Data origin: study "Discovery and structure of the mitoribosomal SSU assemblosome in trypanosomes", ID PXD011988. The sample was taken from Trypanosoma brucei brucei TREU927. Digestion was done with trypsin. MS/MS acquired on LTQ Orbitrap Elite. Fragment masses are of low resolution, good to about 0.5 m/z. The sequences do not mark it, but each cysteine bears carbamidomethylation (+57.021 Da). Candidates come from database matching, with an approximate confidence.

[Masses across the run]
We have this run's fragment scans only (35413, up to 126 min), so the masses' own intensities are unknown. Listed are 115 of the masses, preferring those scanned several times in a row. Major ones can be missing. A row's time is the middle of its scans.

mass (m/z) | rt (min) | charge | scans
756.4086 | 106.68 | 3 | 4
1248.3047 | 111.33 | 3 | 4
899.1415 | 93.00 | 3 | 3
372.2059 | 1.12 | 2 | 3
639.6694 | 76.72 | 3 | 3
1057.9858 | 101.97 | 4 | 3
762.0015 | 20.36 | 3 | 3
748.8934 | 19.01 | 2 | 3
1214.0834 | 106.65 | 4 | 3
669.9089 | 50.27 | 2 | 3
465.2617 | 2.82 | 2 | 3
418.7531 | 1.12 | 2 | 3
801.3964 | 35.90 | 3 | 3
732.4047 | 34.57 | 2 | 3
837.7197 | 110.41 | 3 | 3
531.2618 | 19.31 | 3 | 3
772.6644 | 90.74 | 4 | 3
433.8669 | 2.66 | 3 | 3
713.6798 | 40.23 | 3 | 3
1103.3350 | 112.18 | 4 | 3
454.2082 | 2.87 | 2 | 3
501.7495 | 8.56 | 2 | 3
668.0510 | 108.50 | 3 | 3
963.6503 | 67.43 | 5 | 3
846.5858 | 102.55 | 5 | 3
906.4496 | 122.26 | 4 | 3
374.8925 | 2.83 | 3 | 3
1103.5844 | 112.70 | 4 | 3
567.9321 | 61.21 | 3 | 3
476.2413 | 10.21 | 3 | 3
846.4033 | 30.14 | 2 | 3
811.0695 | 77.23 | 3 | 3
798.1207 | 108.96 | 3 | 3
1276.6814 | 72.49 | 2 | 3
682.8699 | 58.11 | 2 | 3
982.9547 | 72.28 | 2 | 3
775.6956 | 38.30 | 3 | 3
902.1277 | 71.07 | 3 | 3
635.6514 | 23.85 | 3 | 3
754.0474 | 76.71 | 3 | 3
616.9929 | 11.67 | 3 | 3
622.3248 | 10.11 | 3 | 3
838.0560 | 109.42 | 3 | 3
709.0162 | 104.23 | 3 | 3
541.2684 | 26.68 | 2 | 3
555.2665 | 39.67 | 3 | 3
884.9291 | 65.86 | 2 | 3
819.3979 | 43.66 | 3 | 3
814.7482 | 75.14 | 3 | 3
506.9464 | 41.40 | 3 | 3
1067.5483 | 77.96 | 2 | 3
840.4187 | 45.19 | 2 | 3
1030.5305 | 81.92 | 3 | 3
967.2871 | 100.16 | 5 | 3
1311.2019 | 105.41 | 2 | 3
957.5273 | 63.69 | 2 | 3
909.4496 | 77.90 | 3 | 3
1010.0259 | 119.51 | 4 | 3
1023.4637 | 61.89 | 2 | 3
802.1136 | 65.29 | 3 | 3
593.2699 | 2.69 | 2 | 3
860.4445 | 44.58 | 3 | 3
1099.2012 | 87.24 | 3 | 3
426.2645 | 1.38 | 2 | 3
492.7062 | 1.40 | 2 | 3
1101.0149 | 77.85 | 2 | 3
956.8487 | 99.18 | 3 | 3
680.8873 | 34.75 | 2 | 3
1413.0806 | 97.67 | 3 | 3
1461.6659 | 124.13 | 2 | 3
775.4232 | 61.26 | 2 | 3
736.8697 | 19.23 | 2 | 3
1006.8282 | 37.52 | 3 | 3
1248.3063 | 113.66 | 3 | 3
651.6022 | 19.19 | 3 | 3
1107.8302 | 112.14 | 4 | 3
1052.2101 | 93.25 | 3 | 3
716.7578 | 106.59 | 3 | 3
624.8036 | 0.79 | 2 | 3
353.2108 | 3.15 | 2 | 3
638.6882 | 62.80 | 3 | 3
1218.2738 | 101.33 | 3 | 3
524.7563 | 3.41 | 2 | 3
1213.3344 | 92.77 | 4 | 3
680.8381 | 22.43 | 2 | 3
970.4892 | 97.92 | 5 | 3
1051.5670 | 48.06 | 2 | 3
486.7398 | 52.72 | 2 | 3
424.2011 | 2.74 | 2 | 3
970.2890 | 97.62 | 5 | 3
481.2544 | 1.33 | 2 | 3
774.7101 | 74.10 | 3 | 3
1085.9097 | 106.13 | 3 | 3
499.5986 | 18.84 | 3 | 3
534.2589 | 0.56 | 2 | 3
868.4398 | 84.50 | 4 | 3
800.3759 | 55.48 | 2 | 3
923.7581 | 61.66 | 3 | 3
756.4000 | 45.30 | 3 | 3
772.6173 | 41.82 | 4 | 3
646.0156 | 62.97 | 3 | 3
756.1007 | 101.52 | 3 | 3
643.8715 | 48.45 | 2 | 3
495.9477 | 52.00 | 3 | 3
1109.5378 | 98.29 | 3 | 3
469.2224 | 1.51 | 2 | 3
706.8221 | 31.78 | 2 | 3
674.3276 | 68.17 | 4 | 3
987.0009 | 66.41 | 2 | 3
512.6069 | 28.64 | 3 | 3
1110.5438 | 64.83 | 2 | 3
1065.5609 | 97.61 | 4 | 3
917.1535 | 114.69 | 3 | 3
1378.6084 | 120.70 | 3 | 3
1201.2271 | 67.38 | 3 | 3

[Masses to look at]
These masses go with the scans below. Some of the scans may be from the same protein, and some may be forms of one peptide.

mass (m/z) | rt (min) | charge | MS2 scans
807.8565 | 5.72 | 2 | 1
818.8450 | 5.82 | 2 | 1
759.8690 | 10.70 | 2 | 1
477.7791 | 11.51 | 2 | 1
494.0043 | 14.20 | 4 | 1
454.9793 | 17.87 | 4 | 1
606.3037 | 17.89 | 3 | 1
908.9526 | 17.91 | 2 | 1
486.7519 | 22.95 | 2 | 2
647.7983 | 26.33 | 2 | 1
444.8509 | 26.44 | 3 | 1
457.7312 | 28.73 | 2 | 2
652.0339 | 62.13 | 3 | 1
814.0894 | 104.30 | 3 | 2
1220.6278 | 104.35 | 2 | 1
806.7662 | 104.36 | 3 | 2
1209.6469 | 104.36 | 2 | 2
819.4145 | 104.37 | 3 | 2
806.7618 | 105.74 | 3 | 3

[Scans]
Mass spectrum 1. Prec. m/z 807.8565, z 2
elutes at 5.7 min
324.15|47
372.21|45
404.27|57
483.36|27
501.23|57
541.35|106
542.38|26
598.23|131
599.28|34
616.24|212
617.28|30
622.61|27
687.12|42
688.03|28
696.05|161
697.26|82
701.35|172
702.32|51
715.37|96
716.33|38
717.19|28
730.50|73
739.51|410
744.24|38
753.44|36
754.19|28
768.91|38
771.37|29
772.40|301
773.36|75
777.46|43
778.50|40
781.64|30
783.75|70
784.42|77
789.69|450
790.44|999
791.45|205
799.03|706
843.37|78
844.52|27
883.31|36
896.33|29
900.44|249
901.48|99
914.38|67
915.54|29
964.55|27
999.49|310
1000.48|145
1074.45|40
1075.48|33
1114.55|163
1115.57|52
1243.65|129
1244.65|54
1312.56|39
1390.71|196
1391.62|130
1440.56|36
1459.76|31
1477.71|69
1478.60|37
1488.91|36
Assignments: y3 = 404.27; y4 = 541.35; y5 = 701.35; y6 = 772.40; y7 = 900.44; y8 = 999.49; y9 = 1114.55; y10 = 1243.65; y11 = 1390.71; y11^2+ = 696.05; y12 = 1477.71; y12^2+ = 739.51; b3 = 372.21; b4 = 501.23; b5 = 616.24; b6 = 715.37; b7 = 843.37; b8 = 914.38; b9 = 1074.45; b11 = 1312.56; b12 = 1440.56; y12-H2O = 1459.76; b4-H2O = 483.36; b5-H2O = 598.23; precursor-H2O^2+ = 799.03; y4 isotope = 542.38; b5 isotope = 617.28; y5 isotope = 702.32; b6 isotope = 716.33; y6 isotope = 773.36; b7 isotope = 844.52; y7 isotope = 901.48; b8 isotope = 915.54; y8 isotope = 1000.48; b9 isotope = 1075.48; y9 isotope = 1115.57; y10 isotope = 1244.65; y11 isotope = 1391.62; y12 isotope = 1478.60
Candidate: HSFEDVQACHTQR [very strong, 99%]
From: Mitochondrial SSU ribosomal protein (Tb11.02.0130, Q386Q7)

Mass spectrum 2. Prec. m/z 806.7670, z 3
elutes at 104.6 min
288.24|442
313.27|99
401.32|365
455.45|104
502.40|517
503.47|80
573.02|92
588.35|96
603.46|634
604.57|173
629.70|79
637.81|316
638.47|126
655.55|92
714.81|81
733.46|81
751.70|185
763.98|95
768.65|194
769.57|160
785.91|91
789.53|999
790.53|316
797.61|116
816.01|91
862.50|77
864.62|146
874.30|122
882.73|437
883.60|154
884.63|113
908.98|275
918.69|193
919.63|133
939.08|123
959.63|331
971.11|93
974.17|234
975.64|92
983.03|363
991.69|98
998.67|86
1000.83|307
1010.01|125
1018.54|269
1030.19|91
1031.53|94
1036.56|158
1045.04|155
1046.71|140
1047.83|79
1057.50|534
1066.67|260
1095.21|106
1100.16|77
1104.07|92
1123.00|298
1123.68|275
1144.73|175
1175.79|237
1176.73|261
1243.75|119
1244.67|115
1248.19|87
Assignments: y2 = 288.24; y3 = 401.32; y4 = 502.40; y5 = 603.46; y6 = 789.53; y7 = 918.69; y8 = 1046.71; y9 = 1175.79; y9^2+ = 588.35; y10^2+ = 637.81; y14^2+ = 882.73; y15^2+ = 939.08; b3 = 313.27; b5 = 455.45; b7 = 655.55; b11 = 1144.73; b11^2+ = 573.02; b12 = 1243.75; y10-NH3^2+ = 629.70; b18-H2O^2+ = 1000.83; y12^2+ or b8 = 768.65; y4 isotope = 503.47; y5 isotope = 604.57; y6 isotope = 790.53; y7 isotope = 919.63; y8 isotope = 1047.83; b12 isotope = 1244.67
Candidate: VNVAASLLDNFVEQEWTTILR [strong, 90%]
From: Mitochondrial SSU ribosomal protein (Tb11.02.0130, Q386Q7)

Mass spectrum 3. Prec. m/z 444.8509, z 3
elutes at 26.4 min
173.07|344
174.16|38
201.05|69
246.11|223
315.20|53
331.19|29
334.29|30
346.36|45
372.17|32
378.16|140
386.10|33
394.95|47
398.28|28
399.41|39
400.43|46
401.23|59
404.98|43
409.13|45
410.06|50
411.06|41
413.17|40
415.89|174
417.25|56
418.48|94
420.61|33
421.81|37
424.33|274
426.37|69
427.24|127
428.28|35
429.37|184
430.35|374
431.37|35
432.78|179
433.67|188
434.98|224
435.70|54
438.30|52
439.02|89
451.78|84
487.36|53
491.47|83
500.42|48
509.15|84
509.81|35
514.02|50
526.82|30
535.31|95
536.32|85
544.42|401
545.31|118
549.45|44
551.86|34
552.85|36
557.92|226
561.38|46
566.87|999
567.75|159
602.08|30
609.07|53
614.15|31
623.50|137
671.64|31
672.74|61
Assignments: y2 = 246.11; y8^2+ = 451.78; y9^2+ = 509.15; y10^2+ = 566.87; y11^2+ = 623.50; b2 = 201.05; b10^2+ = 544.42; y10-H2O^2+ = 557.92; b10-H2O^2+ = 535.31; a2 = 173.07; precursor-H2O^3+ = 439.02
Candidate: SLDDTGFPTDAR + a calcium ion in place of two protons (+37.947 Da) (site open) [strong, 90%]
From: Mitochondrial SSU ribosomal protein (Tb11.02.0130, Q386Q7)

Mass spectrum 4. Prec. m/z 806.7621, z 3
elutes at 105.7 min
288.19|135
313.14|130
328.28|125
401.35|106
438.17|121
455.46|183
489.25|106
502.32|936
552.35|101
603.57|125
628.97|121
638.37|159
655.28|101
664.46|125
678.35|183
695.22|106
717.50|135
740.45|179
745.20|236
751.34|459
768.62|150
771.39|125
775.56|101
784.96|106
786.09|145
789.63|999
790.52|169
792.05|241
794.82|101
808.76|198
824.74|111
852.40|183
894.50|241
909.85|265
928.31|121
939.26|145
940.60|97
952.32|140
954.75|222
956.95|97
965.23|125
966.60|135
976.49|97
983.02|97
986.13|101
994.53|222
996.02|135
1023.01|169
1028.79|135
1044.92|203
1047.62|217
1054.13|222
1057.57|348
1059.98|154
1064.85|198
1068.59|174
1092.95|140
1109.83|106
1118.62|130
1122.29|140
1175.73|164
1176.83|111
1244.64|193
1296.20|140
Same precursor as scan 2. Recurring here: that scan's b5, y2, y3, y4, y5, y6, y9 and y15^2+.
Assignments: y2 = 288.19; y3 = 401.35; y4 = 502.32; y5 = 603.57; y6 = 789.63; y9 = 1175.73; y15^2+ = 939.26; b3 = 313.14; b5 = 455.46; b14^2+ = 751.34; b8 or y12^2+ = 768.62; y6 isotope = 790.52; y9 isotope = 1176.83
Candidate: VNVAASLLDNFVEQEWTTILR [very strong, 99%]
From: Mitochondrial SSU ribosomal protein (Tb11.02.0130, Q386Q7)

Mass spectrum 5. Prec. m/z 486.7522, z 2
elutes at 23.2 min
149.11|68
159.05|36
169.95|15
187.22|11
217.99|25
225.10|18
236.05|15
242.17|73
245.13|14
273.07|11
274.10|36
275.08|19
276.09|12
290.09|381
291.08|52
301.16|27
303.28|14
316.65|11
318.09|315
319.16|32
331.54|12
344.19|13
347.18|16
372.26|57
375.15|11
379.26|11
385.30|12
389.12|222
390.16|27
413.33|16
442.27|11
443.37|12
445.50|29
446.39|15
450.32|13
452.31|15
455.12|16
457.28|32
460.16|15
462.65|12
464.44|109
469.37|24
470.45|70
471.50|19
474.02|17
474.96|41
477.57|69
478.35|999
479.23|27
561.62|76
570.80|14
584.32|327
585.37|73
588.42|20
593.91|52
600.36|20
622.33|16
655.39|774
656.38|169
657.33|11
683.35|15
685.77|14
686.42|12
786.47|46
Assignments: y6 = 584.32; y7 = 655.39; y8 = 786.47; b2 = 318.09; b3 = 389.12; y4-H2O = 372.26; a2 = 290.09; y6 isotope = 585.37; y7 isotope = 656.38
Candidate: WMAPPSVGK [very strong, 98%]
From: Mitochondrial SSU ribosomal protein (Tb11.02.0130, Q386Q7)

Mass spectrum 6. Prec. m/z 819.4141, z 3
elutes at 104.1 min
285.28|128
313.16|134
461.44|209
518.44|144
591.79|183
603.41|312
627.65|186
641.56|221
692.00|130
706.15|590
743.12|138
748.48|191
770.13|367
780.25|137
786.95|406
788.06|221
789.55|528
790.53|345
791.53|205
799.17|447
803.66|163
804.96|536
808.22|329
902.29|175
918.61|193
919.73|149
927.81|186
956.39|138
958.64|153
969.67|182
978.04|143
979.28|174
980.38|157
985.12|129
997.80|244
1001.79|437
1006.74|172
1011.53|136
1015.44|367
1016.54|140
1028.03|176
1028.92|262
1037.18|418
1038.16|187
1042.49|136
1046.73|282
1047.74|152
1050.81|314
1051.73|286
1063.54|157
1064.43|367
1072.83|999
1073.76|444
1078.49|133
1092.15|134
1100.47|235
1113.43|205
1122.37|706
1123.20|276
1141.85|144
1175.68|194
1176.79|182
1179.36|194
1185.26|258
Assignments: nothing assigned
Candidate: unknown

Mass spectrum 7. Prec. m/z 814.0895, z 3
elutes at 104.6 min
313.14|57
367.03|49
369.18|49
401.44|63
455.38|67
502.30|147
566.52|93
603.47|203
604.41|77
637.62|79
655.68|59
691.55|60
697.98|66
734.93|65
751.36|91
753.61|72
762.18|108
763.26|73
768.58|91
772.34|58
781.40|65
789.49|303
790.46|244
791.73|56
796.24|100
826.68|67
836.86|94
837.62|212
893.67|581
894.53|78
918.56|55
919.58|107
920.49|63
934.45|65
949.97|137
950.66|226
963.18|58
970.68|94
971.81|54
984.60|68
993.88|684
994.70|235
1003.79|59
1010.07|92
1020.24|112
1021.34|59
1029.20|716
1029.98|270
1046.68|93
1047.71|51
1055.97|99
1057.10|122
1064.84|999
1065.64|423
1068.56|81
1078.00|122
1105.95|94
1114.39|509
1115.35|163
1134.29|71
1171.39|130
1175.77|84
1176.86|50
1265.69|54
Against scan 2, this peptide measures about 21.97 Da heavier. Recurring here: scan 2's b5, y3, y4, y5, y6, y7, y8 and y9. Shifted by that mass, divided by the ion's charge: that scan's b12 to 1265.69, y14^2+ to 893.67, y15^2+ to 949.97.
Assignments: y3 = 401.44; y4 = 502.30; y5 = 603.47; y6 = 789.49; y7 = 918.56; y8 = 1046.68; y9 = 1175.77; y13^2+ = 836.86; y14^2+ = 893.67; y15^2+ = 949.97; y16^2+ = 993.88; y17^2+ = 1029.20; y18^2+ = 1064.84; y19^2+ = 1114.39; y20^2+ = 1171.39; b3 = 313.14; b5 = 455.38; b12 = 1265.69; b13^2+ = 697.98; b14^2+ = 762.18; b15^2+ = 826.68; b16^2+ = 919.58; y16-H2O^2+ = 984.60; b8-NH3 = 751.36; b8 or y12^2+ = 768.58; y17-H2O^2+ or b18^2+ = 1020.24; y5 isotope = 604.41; y8 isotope = 1047.71; y9 isotope = 1176.86
Candidate: VNVAASLLDNFVEQEWTTILR plus a sodium ion in place of a proton (+21.982 Da), site not determined [strong, 90%]
From: Mitochondrial SSU ribosomal protein (Tb11.02.0130, Q386Q7)

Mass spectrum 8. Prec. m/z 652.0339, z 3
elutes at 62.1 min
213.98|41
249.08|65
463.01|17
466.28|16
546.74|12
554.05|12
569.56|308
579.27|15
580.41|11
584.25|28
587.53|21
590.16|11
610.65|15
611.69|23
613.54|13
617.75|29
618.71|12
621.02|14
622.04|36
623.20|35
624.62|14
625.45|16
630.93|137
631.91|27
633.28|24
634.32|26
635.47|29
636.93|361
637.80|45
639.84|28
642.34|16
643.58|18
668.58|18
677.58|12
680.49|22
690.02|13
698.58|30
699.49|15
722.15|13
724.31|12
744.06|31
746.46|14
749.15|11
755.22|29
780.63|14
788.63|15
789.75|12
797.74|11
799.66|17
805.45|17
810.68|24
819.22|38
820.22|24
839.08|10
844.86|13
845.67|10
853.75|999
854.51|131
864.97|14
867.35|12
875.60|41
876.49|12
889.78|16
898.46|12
Assignments: nothing assigned
Candidate: no reliable match

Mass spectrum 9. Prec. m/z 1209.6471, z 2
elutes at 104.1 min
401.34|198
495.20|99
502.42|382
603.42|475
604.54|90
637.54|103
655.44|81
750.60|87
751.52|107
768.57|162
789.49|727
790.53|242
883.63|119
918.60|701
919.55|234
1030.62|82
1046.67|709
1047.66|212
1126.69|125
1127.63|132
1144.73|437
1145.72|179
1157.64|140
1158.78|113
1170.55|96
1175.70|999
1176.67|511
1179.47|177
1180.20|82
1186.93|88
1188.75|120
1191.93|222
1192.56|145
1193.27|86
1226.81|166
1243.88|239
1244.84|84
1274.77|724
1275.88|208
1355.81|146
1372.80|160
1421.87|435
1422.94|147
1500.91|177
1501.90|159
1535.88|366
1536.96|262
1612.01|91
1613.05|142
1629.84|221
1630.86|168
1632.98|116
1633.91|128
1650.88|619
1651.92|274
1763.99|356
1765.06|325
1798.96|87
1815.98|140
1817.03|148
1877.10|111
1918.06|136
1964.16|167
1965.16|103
The same neutral mass as scan 2, in a different charge state. Shared peaks include scan 2's b12, y3, y4, y5, y6, y7, y8 and y9.
Assignments: y3 = 401.34; y4 = 502.42; y5 = 603.42; y6 = 789.49; y7 = 918.60; y8 = 1046.67; y9 = 1175.70; y10 = 1274.77; y11 = 1421.87; y12 = 1535.88; y13 = 1650.88; y14 = 1763.99; y15 = 1877.10; y16 = 1964.16; b7 = 655.44; b8 = 768.57; b9 = 883.63; b11 = 1144.73; b12 = 1243.88; b13 = 1372.80; b14 = 1500.91; b15 = 1629.84; b16 = 1815.98; y9-H2O = 1157.64; y13-H2O = 1632.98; y13-NH3 = 1633.91; b7-H2O = 637.54; b8-H2O = 750.60; b8-NH3 = 751.52; b11-H2O = 1126.69; b11-NH3 = 1127.63; b12-NH3 = 1226.81; b13-NH3 = 1355.81; b16-NH3 = 1798.96; y5 isotope = 604.54; y6 isotope = 790.53; y7 isotope = 919.55; y8 isotope = 1047.66; b11 isotope = 1145.72; y9-H2O isotope = 1158.78; y9 isotope = 1176.67; b12 isotope = 1244.84; y10 isotope = 1275.88; y11 isotope = 1422.94; b14 isotope = 1501.90; y12 isotope = 1536.96; b15 isotope = 1630.86; y13 isotope = 1651.92; y14 isotope = 1765.06; b16 isotope = 1817.03; y16 isotope = 1965.16
Candidate: VNVAASLLDNFVEQEWTTILR [strong, 90%]
From: Mitochondrial SSU ribosomal protein (Tb11.02.0130, Q386Q7)

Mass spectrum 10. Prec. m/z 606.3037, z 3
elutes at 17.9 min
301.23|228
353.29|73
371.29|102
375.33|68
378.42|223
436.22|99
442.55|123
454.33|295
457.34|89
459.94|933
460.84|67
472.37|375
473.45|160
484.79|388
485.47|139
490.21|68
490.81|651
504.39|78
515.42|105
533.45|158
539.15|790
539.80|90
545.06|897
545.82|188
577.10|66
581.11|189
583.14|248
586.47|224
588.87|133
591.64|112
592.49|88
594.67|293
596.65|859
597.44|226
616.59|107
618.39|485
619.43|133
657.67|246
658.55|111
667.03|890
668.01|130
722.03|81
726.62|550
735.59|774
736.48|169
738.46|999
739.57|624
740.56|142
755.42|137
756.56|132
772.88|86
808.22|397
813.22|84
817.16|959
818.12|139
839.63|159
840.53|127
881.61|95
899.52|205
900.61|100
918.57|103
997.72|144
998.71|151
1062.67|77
Assignments: y3 = 375.33; y4 = 504.39; y5 = 618.39; y6 = 755.42; y6^2+ = 378.42; y7 = 918.57; y7^2+ = 459.94; y9^2+ = 581.11; y10^2+ = 616.59; y11^2+ = 667.03; y12^2+ = 735.59; y12^3+ = 490.81; y13^2+ = 817.16; y13^3+ = 545.06; b4 = 485.47; b5 = 586.47; b8 = 899.52; b9 = 1062.67; b11^2+ = 657.67; b12^2+ = 722.03; y8-H2O^2+ or b13^3+ = 515.42; y5 isotope = 619.43; b8 isotope = 900.61
Candidate: ALYHTALEYHNETVR [very strong, 99%]
From: Mitochondrial SSU ribosomal protein (Tb11.02.0130, Q386Q7)

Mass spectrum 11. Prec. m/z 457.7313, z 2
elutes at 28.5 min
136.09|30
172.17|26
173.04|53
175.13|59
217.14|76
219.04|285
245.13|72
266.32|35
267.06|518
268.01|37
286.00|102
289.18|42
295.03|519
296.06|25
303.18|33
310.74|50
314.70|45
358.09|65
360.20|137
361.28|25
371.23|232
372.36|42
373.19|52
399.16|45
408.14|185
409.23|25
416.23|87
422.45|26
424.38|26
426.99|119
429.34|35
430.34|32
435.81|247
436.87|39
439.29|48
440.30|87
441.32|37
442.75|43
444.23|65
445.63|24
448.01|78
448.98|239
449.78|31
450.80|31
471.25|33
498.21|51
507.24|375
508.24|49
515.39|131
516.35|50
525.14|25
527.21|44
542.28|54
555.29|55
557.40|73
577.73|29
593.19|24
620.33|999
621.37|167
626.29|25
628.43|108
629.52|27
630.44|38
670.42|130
Assignments: y1 = 175.13; y2 = 289.18; y3 = 360.20; y4 = 507.24; y5 = 620.33; b2 = 295.03; b3 = 408.14; b4 = 555.29; b5 = 626.29; a2 = 267.06; precursor-H2O^2+ = 448.98; y3 isotope = 361.28; b3 isotope = 409.23; y4 isotope = 508.24; y5 isotope = 621.37
Candidate: YMLFANR [very strong, 99%]
From: Mitochondrial SSU ribosomal protein (Tb11.02.0130, Q386Q7)

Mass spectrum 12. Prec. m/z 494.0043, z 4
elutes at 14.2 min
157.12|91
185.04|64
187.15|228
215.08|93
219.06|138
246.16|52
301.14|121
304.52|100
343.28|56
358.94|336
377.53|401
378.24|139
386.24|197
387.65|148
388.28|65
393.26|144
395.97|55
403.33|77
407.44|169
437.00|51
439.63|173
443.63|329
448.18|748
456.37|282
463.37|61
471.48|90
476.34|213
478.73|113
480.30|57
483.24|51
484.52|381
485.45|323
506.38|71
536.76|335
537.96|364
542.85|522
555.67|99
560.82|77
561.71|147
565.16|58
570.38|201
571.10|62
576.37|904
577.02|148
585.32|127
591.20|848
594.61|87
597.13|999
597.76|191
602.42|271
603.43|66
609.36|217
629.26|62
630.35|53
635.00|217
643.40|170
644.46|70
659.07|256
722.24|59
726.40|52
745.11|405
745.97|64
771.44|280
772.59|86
Against scan 10, this peptide measures about 156.10 Da heavier. Shifted by that mass, divided by the ion's charge: that scan's y6^2+ to 456.37 (y7^2+ here), y7^2+ to 537.96 (y8^2+ here), y9^2+ to 659.07 (y10^2+ here), y11^2+ to 745.11 (y12^2+ here), y12^3+ to 542.85 (y13^3+ here).
Assignments: y7^2+ = 456.37; y8^2+ = 537.96; y8^3+ = 358.94; y9^2+ = 602.42; y10^2+ = 659.07; y12^2+ = 745.11; y13^3+ = 542.85; y14^3+ = 597.13; y15^3+ = 635.00; b2 = 185.04; y5-NH3 = 643.40; a2 or y1-H2O = 157.12; y5-NH3 isotope = 644.46
Candidate: ALYHTALEYHNETVRR [very strong, 99%]
From: Mitochondrial SSU ribosomal protein (Tb11.02.0130, Q386Q7)

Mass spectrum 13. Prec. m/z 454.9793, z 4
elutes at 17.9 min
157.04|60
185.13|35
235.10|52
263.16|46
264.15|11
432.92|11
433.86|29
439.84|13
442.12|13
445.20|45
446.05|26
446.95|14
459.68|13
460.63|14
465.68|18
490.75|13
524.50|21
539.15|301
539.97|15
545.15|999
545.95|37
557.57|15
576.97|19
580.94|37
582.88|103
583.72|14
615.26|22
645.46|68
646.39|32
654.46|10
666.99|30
Same neutral mass as scan 10, at another charge and at about the same time. Shared peaks include that scan's y9^2+, y11^2+ and y13^3+.
Assignments: y8^2+ = 524.50; y9^2+ = 580.94; y11^2+ = 666.99; y13^3+ = 545.15; y14^3+ = 582.88; b2 = 185.13; y13-H2O^3+ = 539.15
Candidate: ALYHTALEYHNETVR [very strong, 99%]
From: Mitochondrial SSU ribosomal protein (Tb11.02.0130, Q386Q7)

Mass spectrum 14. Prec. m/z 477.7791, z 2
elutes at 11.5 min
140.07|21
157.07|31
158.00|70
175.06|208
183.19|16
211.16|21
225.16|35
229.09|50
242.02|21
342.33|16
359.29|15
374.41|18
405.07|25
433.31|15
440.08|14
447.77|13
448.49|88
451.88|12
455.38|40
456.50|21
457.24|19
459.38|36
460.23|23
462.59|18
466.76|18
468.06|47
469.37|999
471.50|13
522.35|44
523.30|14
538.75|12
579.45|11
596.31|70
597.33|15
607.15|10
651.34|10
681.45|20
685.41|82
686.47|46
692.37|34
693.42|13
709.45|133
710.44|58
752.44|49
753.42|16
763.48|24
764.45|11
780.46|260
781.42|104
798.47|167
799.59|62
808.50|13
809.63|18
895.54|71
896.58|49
Assignments: y1 = 175.06; y3 = 359.29; y4 = 522.35; y5 = 685.41; y6 = 798.47; b4 = 596.31; b5 = 709.45; b6 = 780.46; y1-H2O = 157.07; y2-NH3 = 229.09; b5-NH3 = 692.37; b6-NH3 = 763.48; a5 = 681.45; a6 = 752.44; y4 isotope = 523.30; b4 isotope = 597.33; y5 isotope = 686.47; b5-NH3 isotope = 693.42; b5 isotope = 710.44; b6-NH3 isotope = 764.45; y6 isotope = 799.59
Candidate: RIYYLAR [very strong, 99%]
From: Mitochondrial SSU ribosomal protein (Tb11.02.0130, Q386Q7)

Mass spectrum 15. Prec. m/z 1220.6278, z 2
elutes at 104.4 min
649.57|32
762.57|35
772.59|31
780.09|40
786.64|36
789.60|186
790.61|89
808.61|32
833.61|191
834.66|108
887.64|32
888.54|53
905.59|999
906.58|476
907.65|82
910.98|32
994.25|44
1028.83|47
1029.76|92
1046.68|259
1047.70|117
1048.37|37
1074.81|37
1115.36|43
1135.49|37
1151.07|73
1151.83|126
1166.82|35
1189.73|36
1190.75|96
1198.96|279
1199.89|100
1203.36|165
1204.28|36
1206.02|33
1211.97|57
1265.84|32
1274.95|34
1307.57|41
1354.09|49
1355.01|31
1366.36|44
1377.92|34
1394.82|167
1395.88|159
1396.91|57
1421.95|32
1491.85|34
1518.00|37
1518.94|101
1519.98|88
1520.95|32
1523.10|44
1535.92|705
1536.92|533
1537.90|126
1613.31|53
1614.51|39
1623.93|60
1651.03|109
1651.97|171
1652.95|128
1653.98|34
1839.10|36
Assignments: nothing assigned
Candidate: no confident match

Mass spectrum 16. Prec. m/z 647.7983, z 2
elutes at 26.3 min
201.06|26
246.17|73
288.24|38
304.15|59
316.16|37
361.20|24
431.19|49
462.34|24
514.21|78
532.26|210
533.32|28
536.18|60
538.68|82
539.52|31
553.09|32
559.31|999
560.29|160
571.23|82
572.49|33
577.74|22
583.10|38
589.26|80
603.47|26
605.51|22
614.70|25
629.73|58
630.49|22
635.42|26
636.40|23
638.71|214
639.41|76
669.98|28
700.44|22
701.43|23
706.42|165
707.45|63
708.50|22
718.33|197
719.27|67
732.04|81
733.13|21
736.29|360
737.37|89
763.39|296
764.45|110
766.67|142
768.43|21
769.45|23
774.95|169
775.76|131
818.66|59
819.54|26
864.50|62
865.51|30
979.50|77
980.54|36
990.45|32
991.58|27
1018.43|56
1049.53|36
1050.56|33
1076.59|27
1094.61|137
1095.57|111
Assignments: y2 = 246.17; y3 = 361.20; y4 = 462.34; y5 = 559.31; y6 = 706.42; y7 = 763.39; y8 = 864.50; y9 = 979.50; y10 = 1094.61; b2 = 201.06; b3 = 316.16; b4 = 431.19; b5 = 532.26; b6 = 589.26; b7 = 736.29; b10 = 1049.53; y10-H2O = 1076.59; b5-H2O = 514.21; b6-H2O = 571.23; b7-H2O = 718.33; a3 = 288.24; precursor-H2O^2+ = 638.71; b5 isotope = 533.32; y5 isotope = 560.29; y6 isotope = 707.45; b7-H2O isotope = 719.27; b7 isotope = 737.37; y7 isotope = 764.45; y8 isotope = 865.51; y9 isotope = 980.54; y10 isotope = 1095.57
Candidate: SLDDTGFPTDAR [very strong, 99%]
From: Mitochondrial SSU ribosomal protein (Tb11.02.0130, Q386Q7)

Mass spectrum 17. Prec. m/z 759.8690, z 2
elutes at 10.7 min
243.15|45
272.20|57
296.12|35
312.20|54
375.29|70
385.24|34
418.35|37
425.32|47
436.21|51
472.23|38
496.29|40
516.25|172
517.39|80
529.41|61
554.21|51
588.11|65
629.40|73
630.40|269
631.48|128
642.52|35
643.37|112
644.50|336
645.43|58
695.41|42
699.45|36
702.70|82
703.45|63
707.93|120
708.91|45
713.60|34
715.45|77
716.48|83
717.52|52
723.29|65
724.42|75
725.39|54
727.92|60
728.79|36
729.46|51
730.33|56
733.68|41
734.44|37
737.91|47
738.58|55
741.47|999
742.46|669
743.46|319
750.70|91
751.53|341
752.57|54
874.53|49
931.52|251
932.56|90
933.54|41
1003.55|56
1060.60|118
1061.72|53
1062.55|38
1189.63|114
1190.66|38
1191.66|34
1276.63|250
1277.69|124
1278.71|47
Assignments: y4 = 516.25; y5 = 629.40; y6 = 743.46; y7 = 874.53; y8 = 931.52; y9 = 1060.60; y10 = 1189.63; y11 = 1276.63; y12^2+ = 702.70; b2 = 243.15; b9 = 1003.55; y3-NH3 = 385.24; b3-H2O = 312.20; precursor-H2O^2+ = 750.70; y4 isotope = 517.39; y8 isotope = 932.56; y9 isotope = 1061.72; y10 isotope = 1190.66; y11 isotope = 1277.69
Candidate: NKSEEGMNINVQR [very strong, 99%]
From: 60S ribosomal protein L13 (Tb03.3K10.380, Q57V55)

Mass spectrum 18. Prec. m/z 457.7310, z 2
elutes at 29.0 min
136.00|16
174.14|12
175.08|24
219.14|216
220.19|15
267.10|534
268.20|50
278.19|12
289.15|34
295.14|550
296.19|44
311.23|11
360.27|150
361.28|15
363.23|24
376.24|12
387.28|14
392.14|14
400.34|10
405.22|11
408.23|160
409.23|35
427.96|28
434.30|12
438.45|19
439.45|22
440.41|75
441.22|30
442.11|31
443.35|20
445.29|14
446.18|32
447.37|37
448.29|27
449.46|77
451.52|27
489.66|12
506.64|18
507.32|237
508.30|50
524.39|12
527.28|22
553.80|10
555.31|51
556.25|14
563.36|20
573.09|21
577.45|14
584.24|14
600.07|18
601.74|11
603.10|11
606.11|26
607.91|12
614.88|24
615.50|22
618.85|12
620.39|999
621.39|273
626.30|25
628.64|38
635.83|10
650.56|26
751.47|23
Same precursor as scan 11. Shared peaks include scan 11's b3, b4, b5, y1, y2, y3, y4 and y5.
Assignments: y1 = 175.08; y2 = 289.15; y3 = 360.27; y4 = 507.32; y5 = 620.39; y6 = 751.47; b2 = 295.14; b3 = 408.23; b4 = 555.31; b5 = 626.30; a2 = 267.10; a4 = 527.28; y3 isotope = 361.28; b3 isotope = 409.23; y4 isotope = 508.30; b4 isotope = 556.25; y5 isotope = 621.39
Candidate: YMLFANR [very strong, 99%]
From: Mitochondrial SSU ribosomal protein (Tb11.02.0130, Q386Q7)

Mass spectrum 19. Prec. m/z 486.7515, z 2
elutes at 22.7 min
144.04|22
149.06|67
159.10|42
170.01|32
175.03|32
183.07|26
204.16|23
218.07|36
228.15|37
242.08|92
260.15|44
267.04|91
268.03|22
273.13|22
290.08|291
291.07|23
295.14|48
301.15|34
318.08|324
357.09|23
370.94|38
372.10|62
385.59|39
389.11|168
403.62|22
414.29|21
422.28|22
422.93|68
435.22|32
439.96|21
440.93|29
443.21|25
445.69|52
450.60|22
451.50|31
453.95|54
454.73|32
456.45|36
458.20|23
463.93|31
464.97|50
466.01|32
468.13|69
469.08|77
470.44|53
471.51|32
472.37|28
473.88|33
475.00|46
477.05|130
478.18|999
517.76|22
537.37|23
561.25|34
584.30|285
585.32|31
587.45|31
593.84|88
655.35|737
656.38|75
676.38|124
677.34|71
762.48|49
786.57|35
The same precursor as scan 5. Recurring here: scan 5's b2, b3, y6 and y7.
Assignments: y2 = 204.16; y6 = 584.30; y7 = 655.35; b2 = 318.08; b3 = 389.11; b4-H2O = 468.13; a2 = 290.08; precursor-H2O^2+ = 478.18; y6 isotope = 585.32; y7 isotope = 656.38
Candidate: WMAPPSVGK [strong, 95%]
From: Mitochondrial SSU ribosomal protein (Tb11.02.0130, Q386Q7)

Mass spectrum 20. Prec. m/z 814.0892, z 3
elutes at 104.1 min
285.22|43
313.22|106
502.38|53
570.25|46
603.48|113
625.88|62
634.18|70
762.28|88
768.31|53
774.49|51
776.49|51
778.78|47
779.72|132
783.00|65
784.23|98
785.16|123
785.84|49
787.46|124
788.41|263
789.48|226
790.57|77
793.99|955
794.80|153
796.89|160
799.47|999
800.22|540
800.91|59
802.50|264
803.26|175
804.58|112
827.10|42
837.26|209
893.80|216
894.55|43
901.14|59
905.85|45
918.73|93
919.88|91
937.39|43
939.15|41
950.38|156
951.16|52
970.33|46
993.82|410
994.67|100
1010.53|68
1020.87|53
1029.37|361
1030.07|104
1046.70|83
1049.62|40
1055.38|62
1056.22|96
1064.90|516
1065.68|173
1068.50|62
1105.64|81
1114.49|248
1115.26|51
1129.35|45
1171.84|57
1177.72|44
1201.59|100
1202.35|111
The same precursor as scan 7 and at about the same time. Shared peaks include that scan's y8, y13^2+, y14^2+, y15^2+, y16^2+, y17^2+, y18^2+ and y19^2+.
Assignments: y4 = 502.38; y5 = 603.48; y7 = 918.73; y8 = 1046.70; y13^2+ = 837.26; y14^2+ = 893.80; y15^2+ = 950.38; y16^2+ = 993.82; y17^2+ = 1029.37; y18^2+ = 1064.90; y19^2+ = 1114.49; b3 = 313.22; b14^2+ = 762.28; a3 = 285.22
Candidate: VNVAASLLDNFVEQEWTTILR plus a sodium ion in place of a proton (+21.982 Da), site not determined [strong, 90%]
From: Mitochondrial SSU ribosomal protein (Tb11.02.0130, Q386Q7)

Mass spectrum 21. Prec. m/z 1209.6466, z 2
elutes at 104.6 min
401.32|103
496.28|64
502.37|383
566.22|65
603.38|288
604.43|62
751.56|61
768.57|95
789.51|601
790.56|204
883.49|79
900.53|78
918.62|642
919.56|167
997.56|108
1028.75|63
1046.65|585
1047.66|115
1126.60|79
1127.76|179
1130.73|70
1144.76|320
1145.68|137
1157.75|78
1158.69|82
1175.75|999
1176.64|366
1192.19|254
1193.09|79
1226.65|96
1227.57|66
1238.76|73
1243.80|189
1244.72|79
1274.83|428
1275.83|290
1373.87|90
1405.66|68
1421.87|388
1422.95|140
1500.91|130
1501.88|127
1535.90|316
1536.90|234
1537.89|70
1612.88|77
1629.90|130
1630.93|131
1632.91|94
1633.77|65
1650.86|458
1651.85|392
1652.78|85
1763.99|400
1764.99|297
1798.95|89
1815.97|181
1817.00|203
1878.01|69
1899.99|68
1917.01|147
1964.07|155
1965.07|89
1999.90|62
Same neutral mass as scan 2, in a different charge state and at about the same time. Shared peaks include that scan's b12, y3, y4, y5, y6, y7, y8 and y9.
Assignments: y3 = 401.32; y4 = 502.37; y5 = 603.38; y6 = 789.51; y7 = 918.62; y8 = 1046.65; y9 = 1175.75; y10 = 1274.83; y11 = 1421.87; y12 = 1535.90; y13 = 1650.86; y14 = 1763.99; y16 = 1964.07; b8 = 768.57; b9 = 883.49; b10 = 997.56; b11 = 1144.76; b12 = 1243.80; b14 = 1500.91; b15 = 1629.90; b16 = 1815.97; b17 = 1917.01; y7-H2O = 900.53; y8-H2O = 1028.75; y9-H2O = 1157.75; y9-NH3 = 1158.69; y13-H2O = 1632.91; b8-NH3 = 751.56; b11-H2O = 1126.60; b11-NH3 = 1127.76; b12-NH3 = 1226.65; b15-NH3 = 1612.88; b16-NH3 = 1798.95; b17-NH3 = 1899.99; y5 isotope = 604.43; y6 isotope = 790.56; y7 isotope = 919.56; y8 isotope = 1047.66; b11 isotope = 1145.68; y9 isotope = 1176.64; b12-NH3 isotope = 1227.57; b12 isotope = 1244.72; y10 isotope = 1275.83; y11 isotope = 1422.95; b14 isotope = 1501.88; y12 isotope = 1536.90; b15 isotope = 1630.93; y13-H2O isotope = 1633.77; y13 isotope = 1651.85; y14 isotope = 1764.99; b16 isotope = 1817.00; y16 isotope = 1965.07
Candidate: VNVAASLLDNFVEQEWTTILR [strong, 90%]
From: Mitochondrial SSU ribosomal protein (Tb11.02.0130, Q386Q7)

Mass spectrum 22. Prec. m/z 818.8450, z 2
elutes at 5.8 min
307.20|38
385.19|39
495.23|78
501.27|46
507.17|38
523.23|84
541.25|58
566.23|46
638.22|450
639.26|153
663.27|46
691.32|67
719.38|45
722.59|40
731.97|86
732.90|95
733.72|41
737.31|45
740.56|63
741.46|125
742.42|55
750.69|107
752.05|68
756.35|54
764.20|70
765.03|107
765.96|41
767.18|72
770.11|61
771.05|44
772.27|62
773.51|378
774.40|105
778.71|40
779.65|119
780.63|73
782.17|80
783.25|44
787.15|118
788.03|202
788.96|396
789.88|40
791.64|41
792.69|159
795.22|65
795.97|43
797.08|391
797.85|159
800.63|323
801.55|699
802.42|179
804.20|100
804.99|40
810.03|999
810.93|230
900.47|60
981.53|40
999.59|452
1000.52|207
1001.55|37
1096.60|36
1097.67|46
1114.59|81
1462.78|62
Compared with scan 1, the neutral mass is about 21.98 Da heavier. The peaks in common include that scan's y4, y6, y7, y8 and y9. Shifted by that mass, divided by the ion's charge: that scan's b4 to 523.23, b5 to 638.22, b6 to 737.31, b12 to 1462.78, y12^2+ to 750.69.
Assignments: y4 = 541.25; y6 = 772.27; y7 = 900.47; y8 = 999.59; y9 = 1114.59; y12^2+ = 750.69; b4 = 523.23; b5 = 638.22; b6 = 737.31; b12 = 1462.78; b12^2+ = 731.97; y8-H2O = 981.53; y12-H2O^2+ = 741.46; b6-H2O = 719.38; a4 = 495.23; precursor-H2O^2+ = 810.03; b5 isotope = 639.26; y8 isotope = 1000.52
Candidate: HSFEDVQACHTQR with a sodium ion in place of a proton (+21.982 Da); the site is not settled [strong, 90%]
From: Mitochondrial SSU ribosomal protein (Tb11.02.0130, Q386Q7)

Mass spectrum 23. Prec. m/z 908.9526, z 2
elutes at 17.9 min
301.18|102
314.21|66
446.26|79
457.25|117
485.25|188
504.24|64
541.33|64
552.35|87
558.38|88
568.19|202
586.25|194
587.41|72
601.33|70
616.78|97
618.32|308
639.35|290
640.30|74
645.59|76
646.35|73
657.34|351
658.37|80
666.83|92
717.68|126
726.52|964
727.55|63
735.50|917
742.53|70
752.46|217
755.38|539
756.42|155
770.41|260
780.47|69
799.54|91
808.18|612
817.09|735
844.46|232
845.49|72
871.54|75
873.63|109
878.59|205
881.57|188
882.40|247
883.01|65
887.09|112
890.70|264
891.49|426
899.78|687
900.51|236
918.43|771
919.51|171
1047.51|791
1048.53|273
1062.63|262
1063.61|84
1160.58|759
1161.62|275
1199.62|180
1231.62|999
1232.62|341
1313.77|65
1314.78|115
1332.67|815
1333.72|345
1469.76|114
The same neutral mass as scan 10, at another charge and at about the same time. Shared peaks include that scan's y4, y5, y6, y7, y10^2+, y11^2+, y12^2+ and y13^2+.
Assignments: y4 = 504.24; y5 = 618.32; y6 = 755.38; y7 = 918.43; y8 = 1047.51; y9 = 1160.58; y10 = 1231.62; y10^2+ = 616.78; y11 = 1332.67; y11^2+ = 666.83; y12 = 1469.76; y12^2+ = 735.50; y13^2+ = 817.09; y14^2+ = 873.63; b4 = 485.25; b5 = 586.25; b6 = 657.34; b7 = 770.41; b9 = 1062.63; b10 = 1199.62; b11 = 1313.77; y5-NH3 = 601.33; b5-H2O = 568.19; b6-H2O = 639.35; b7-H2O = 752.46; a4 = 457.25; a5 = 558.38; a7 = 742.53; a8 = 871.54; precursor-H2O^2+ = 899.78; b5 isotope = 587.41; b6 isotope = 658.37; y6 isotope = 756.42; y7 isotope = 919.51; y8 isotope = 1048.53; b9 isotope = 1063.61; y9 isotope = 1161.62; y10 isotope = 1232.62; y11 isotope = 1333.72
Candidate: ALYHTALEYHNETVR [very strong, 99%]
From: Mitochondrial SSU ribosomal protein (Tb11.02.0130, Q386Q7)

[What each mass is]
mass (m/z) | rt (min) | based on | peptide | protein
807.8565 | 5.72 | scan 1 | HSFEDVQACHTQR | Mitochondrial SSU ribosomal protein (Q386Q7)
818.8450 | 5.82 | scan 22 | HSFEDVQACHTQR and a sodium ion in place of a proton (+21.982 Da), position not fixed by the fragments | Mitochondrial SSU ribosomal protein (Q386Q7)
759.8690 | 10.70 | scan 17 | NKSEEGMNINVQR | Tb03.3K10.380
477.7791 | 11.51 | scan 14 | RIYYLAR | Mitochondrial SSU ribosomal protein (Q386Q7)
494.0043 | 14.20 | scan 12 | ALYHTALEYHNETVRR | Mitochondrial SSU ribosomal protein (Q386Q7)
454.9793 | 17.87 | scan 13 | ALYHTALEYHNETVR | Mitochondrial SSU ribosomal protein (Q386Q7)
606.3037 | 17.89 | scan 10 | ALYHTALEYHNETVR | Mitochondrial SSU ribosomal protein (Q386Q7)
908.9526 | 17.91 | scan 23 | ALYHTALEYHNETVR | Mitochondrial SSU ribosomal protein (Q386Q7)
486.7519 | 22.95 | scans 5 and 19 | WMAPPSVGK | Mitochondrial SSU ribosomal protein (Q386Q7)
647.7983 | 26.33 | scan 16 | SLDDTGFPTDAR | Mitochondrial SSU ribosomal protein (Q386Q7)
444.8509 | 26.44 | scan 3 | SLDDTGFPTDAR plus a calcium ion in place of two protons (+37.947 Da), site not determined | Mitochondrial SSU ribosomal protein (Q386Q7)
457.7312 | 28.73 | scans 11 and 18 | YMLFANR | Mitochondrial SSU ribosomal protein (Q386Q7)
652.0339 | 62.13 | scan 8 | unknown | -
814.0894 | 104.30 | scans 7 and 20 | VNVAASLLDNFVEQEWTTILR, carrying a sodium ion in place of a proton (+21.982 Da) at an undetermined site | Mitochondrial SSU ribosomal protein (Q386Q7)
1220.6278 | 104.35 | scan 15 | unknown | -
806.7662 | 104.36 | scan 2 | VNVAASLLDNFVEQEWTTILR | Mitochondrial SSU ribosomal protein (Q386Q7)
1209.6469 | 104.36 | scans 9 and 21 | VNVAASLLDNFVEQEWTTILR | Mitochondrial SSU ribosomal protein (Q386Q7)
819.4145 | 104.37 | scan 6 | unknown | -
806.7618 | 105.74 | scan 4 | VNVAASLLDNFVEQEWTTILR | Mitochondrial SSU ribosomal protein (Q386Q7)

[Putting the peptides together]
- Scans 1, 2, 3, 4, 5, 7, 9, 10, 11, 12, 13, 14, 16, 18, 19, 20, 21, 22 and 23: 8 peptides of Mitochondrial SSU ribosomal protein (Tb11.02.0130, Q386Q7). These scans cover residues 567-579, 634-656, 662-682, 711-729 and 736-744 of its 747 residues.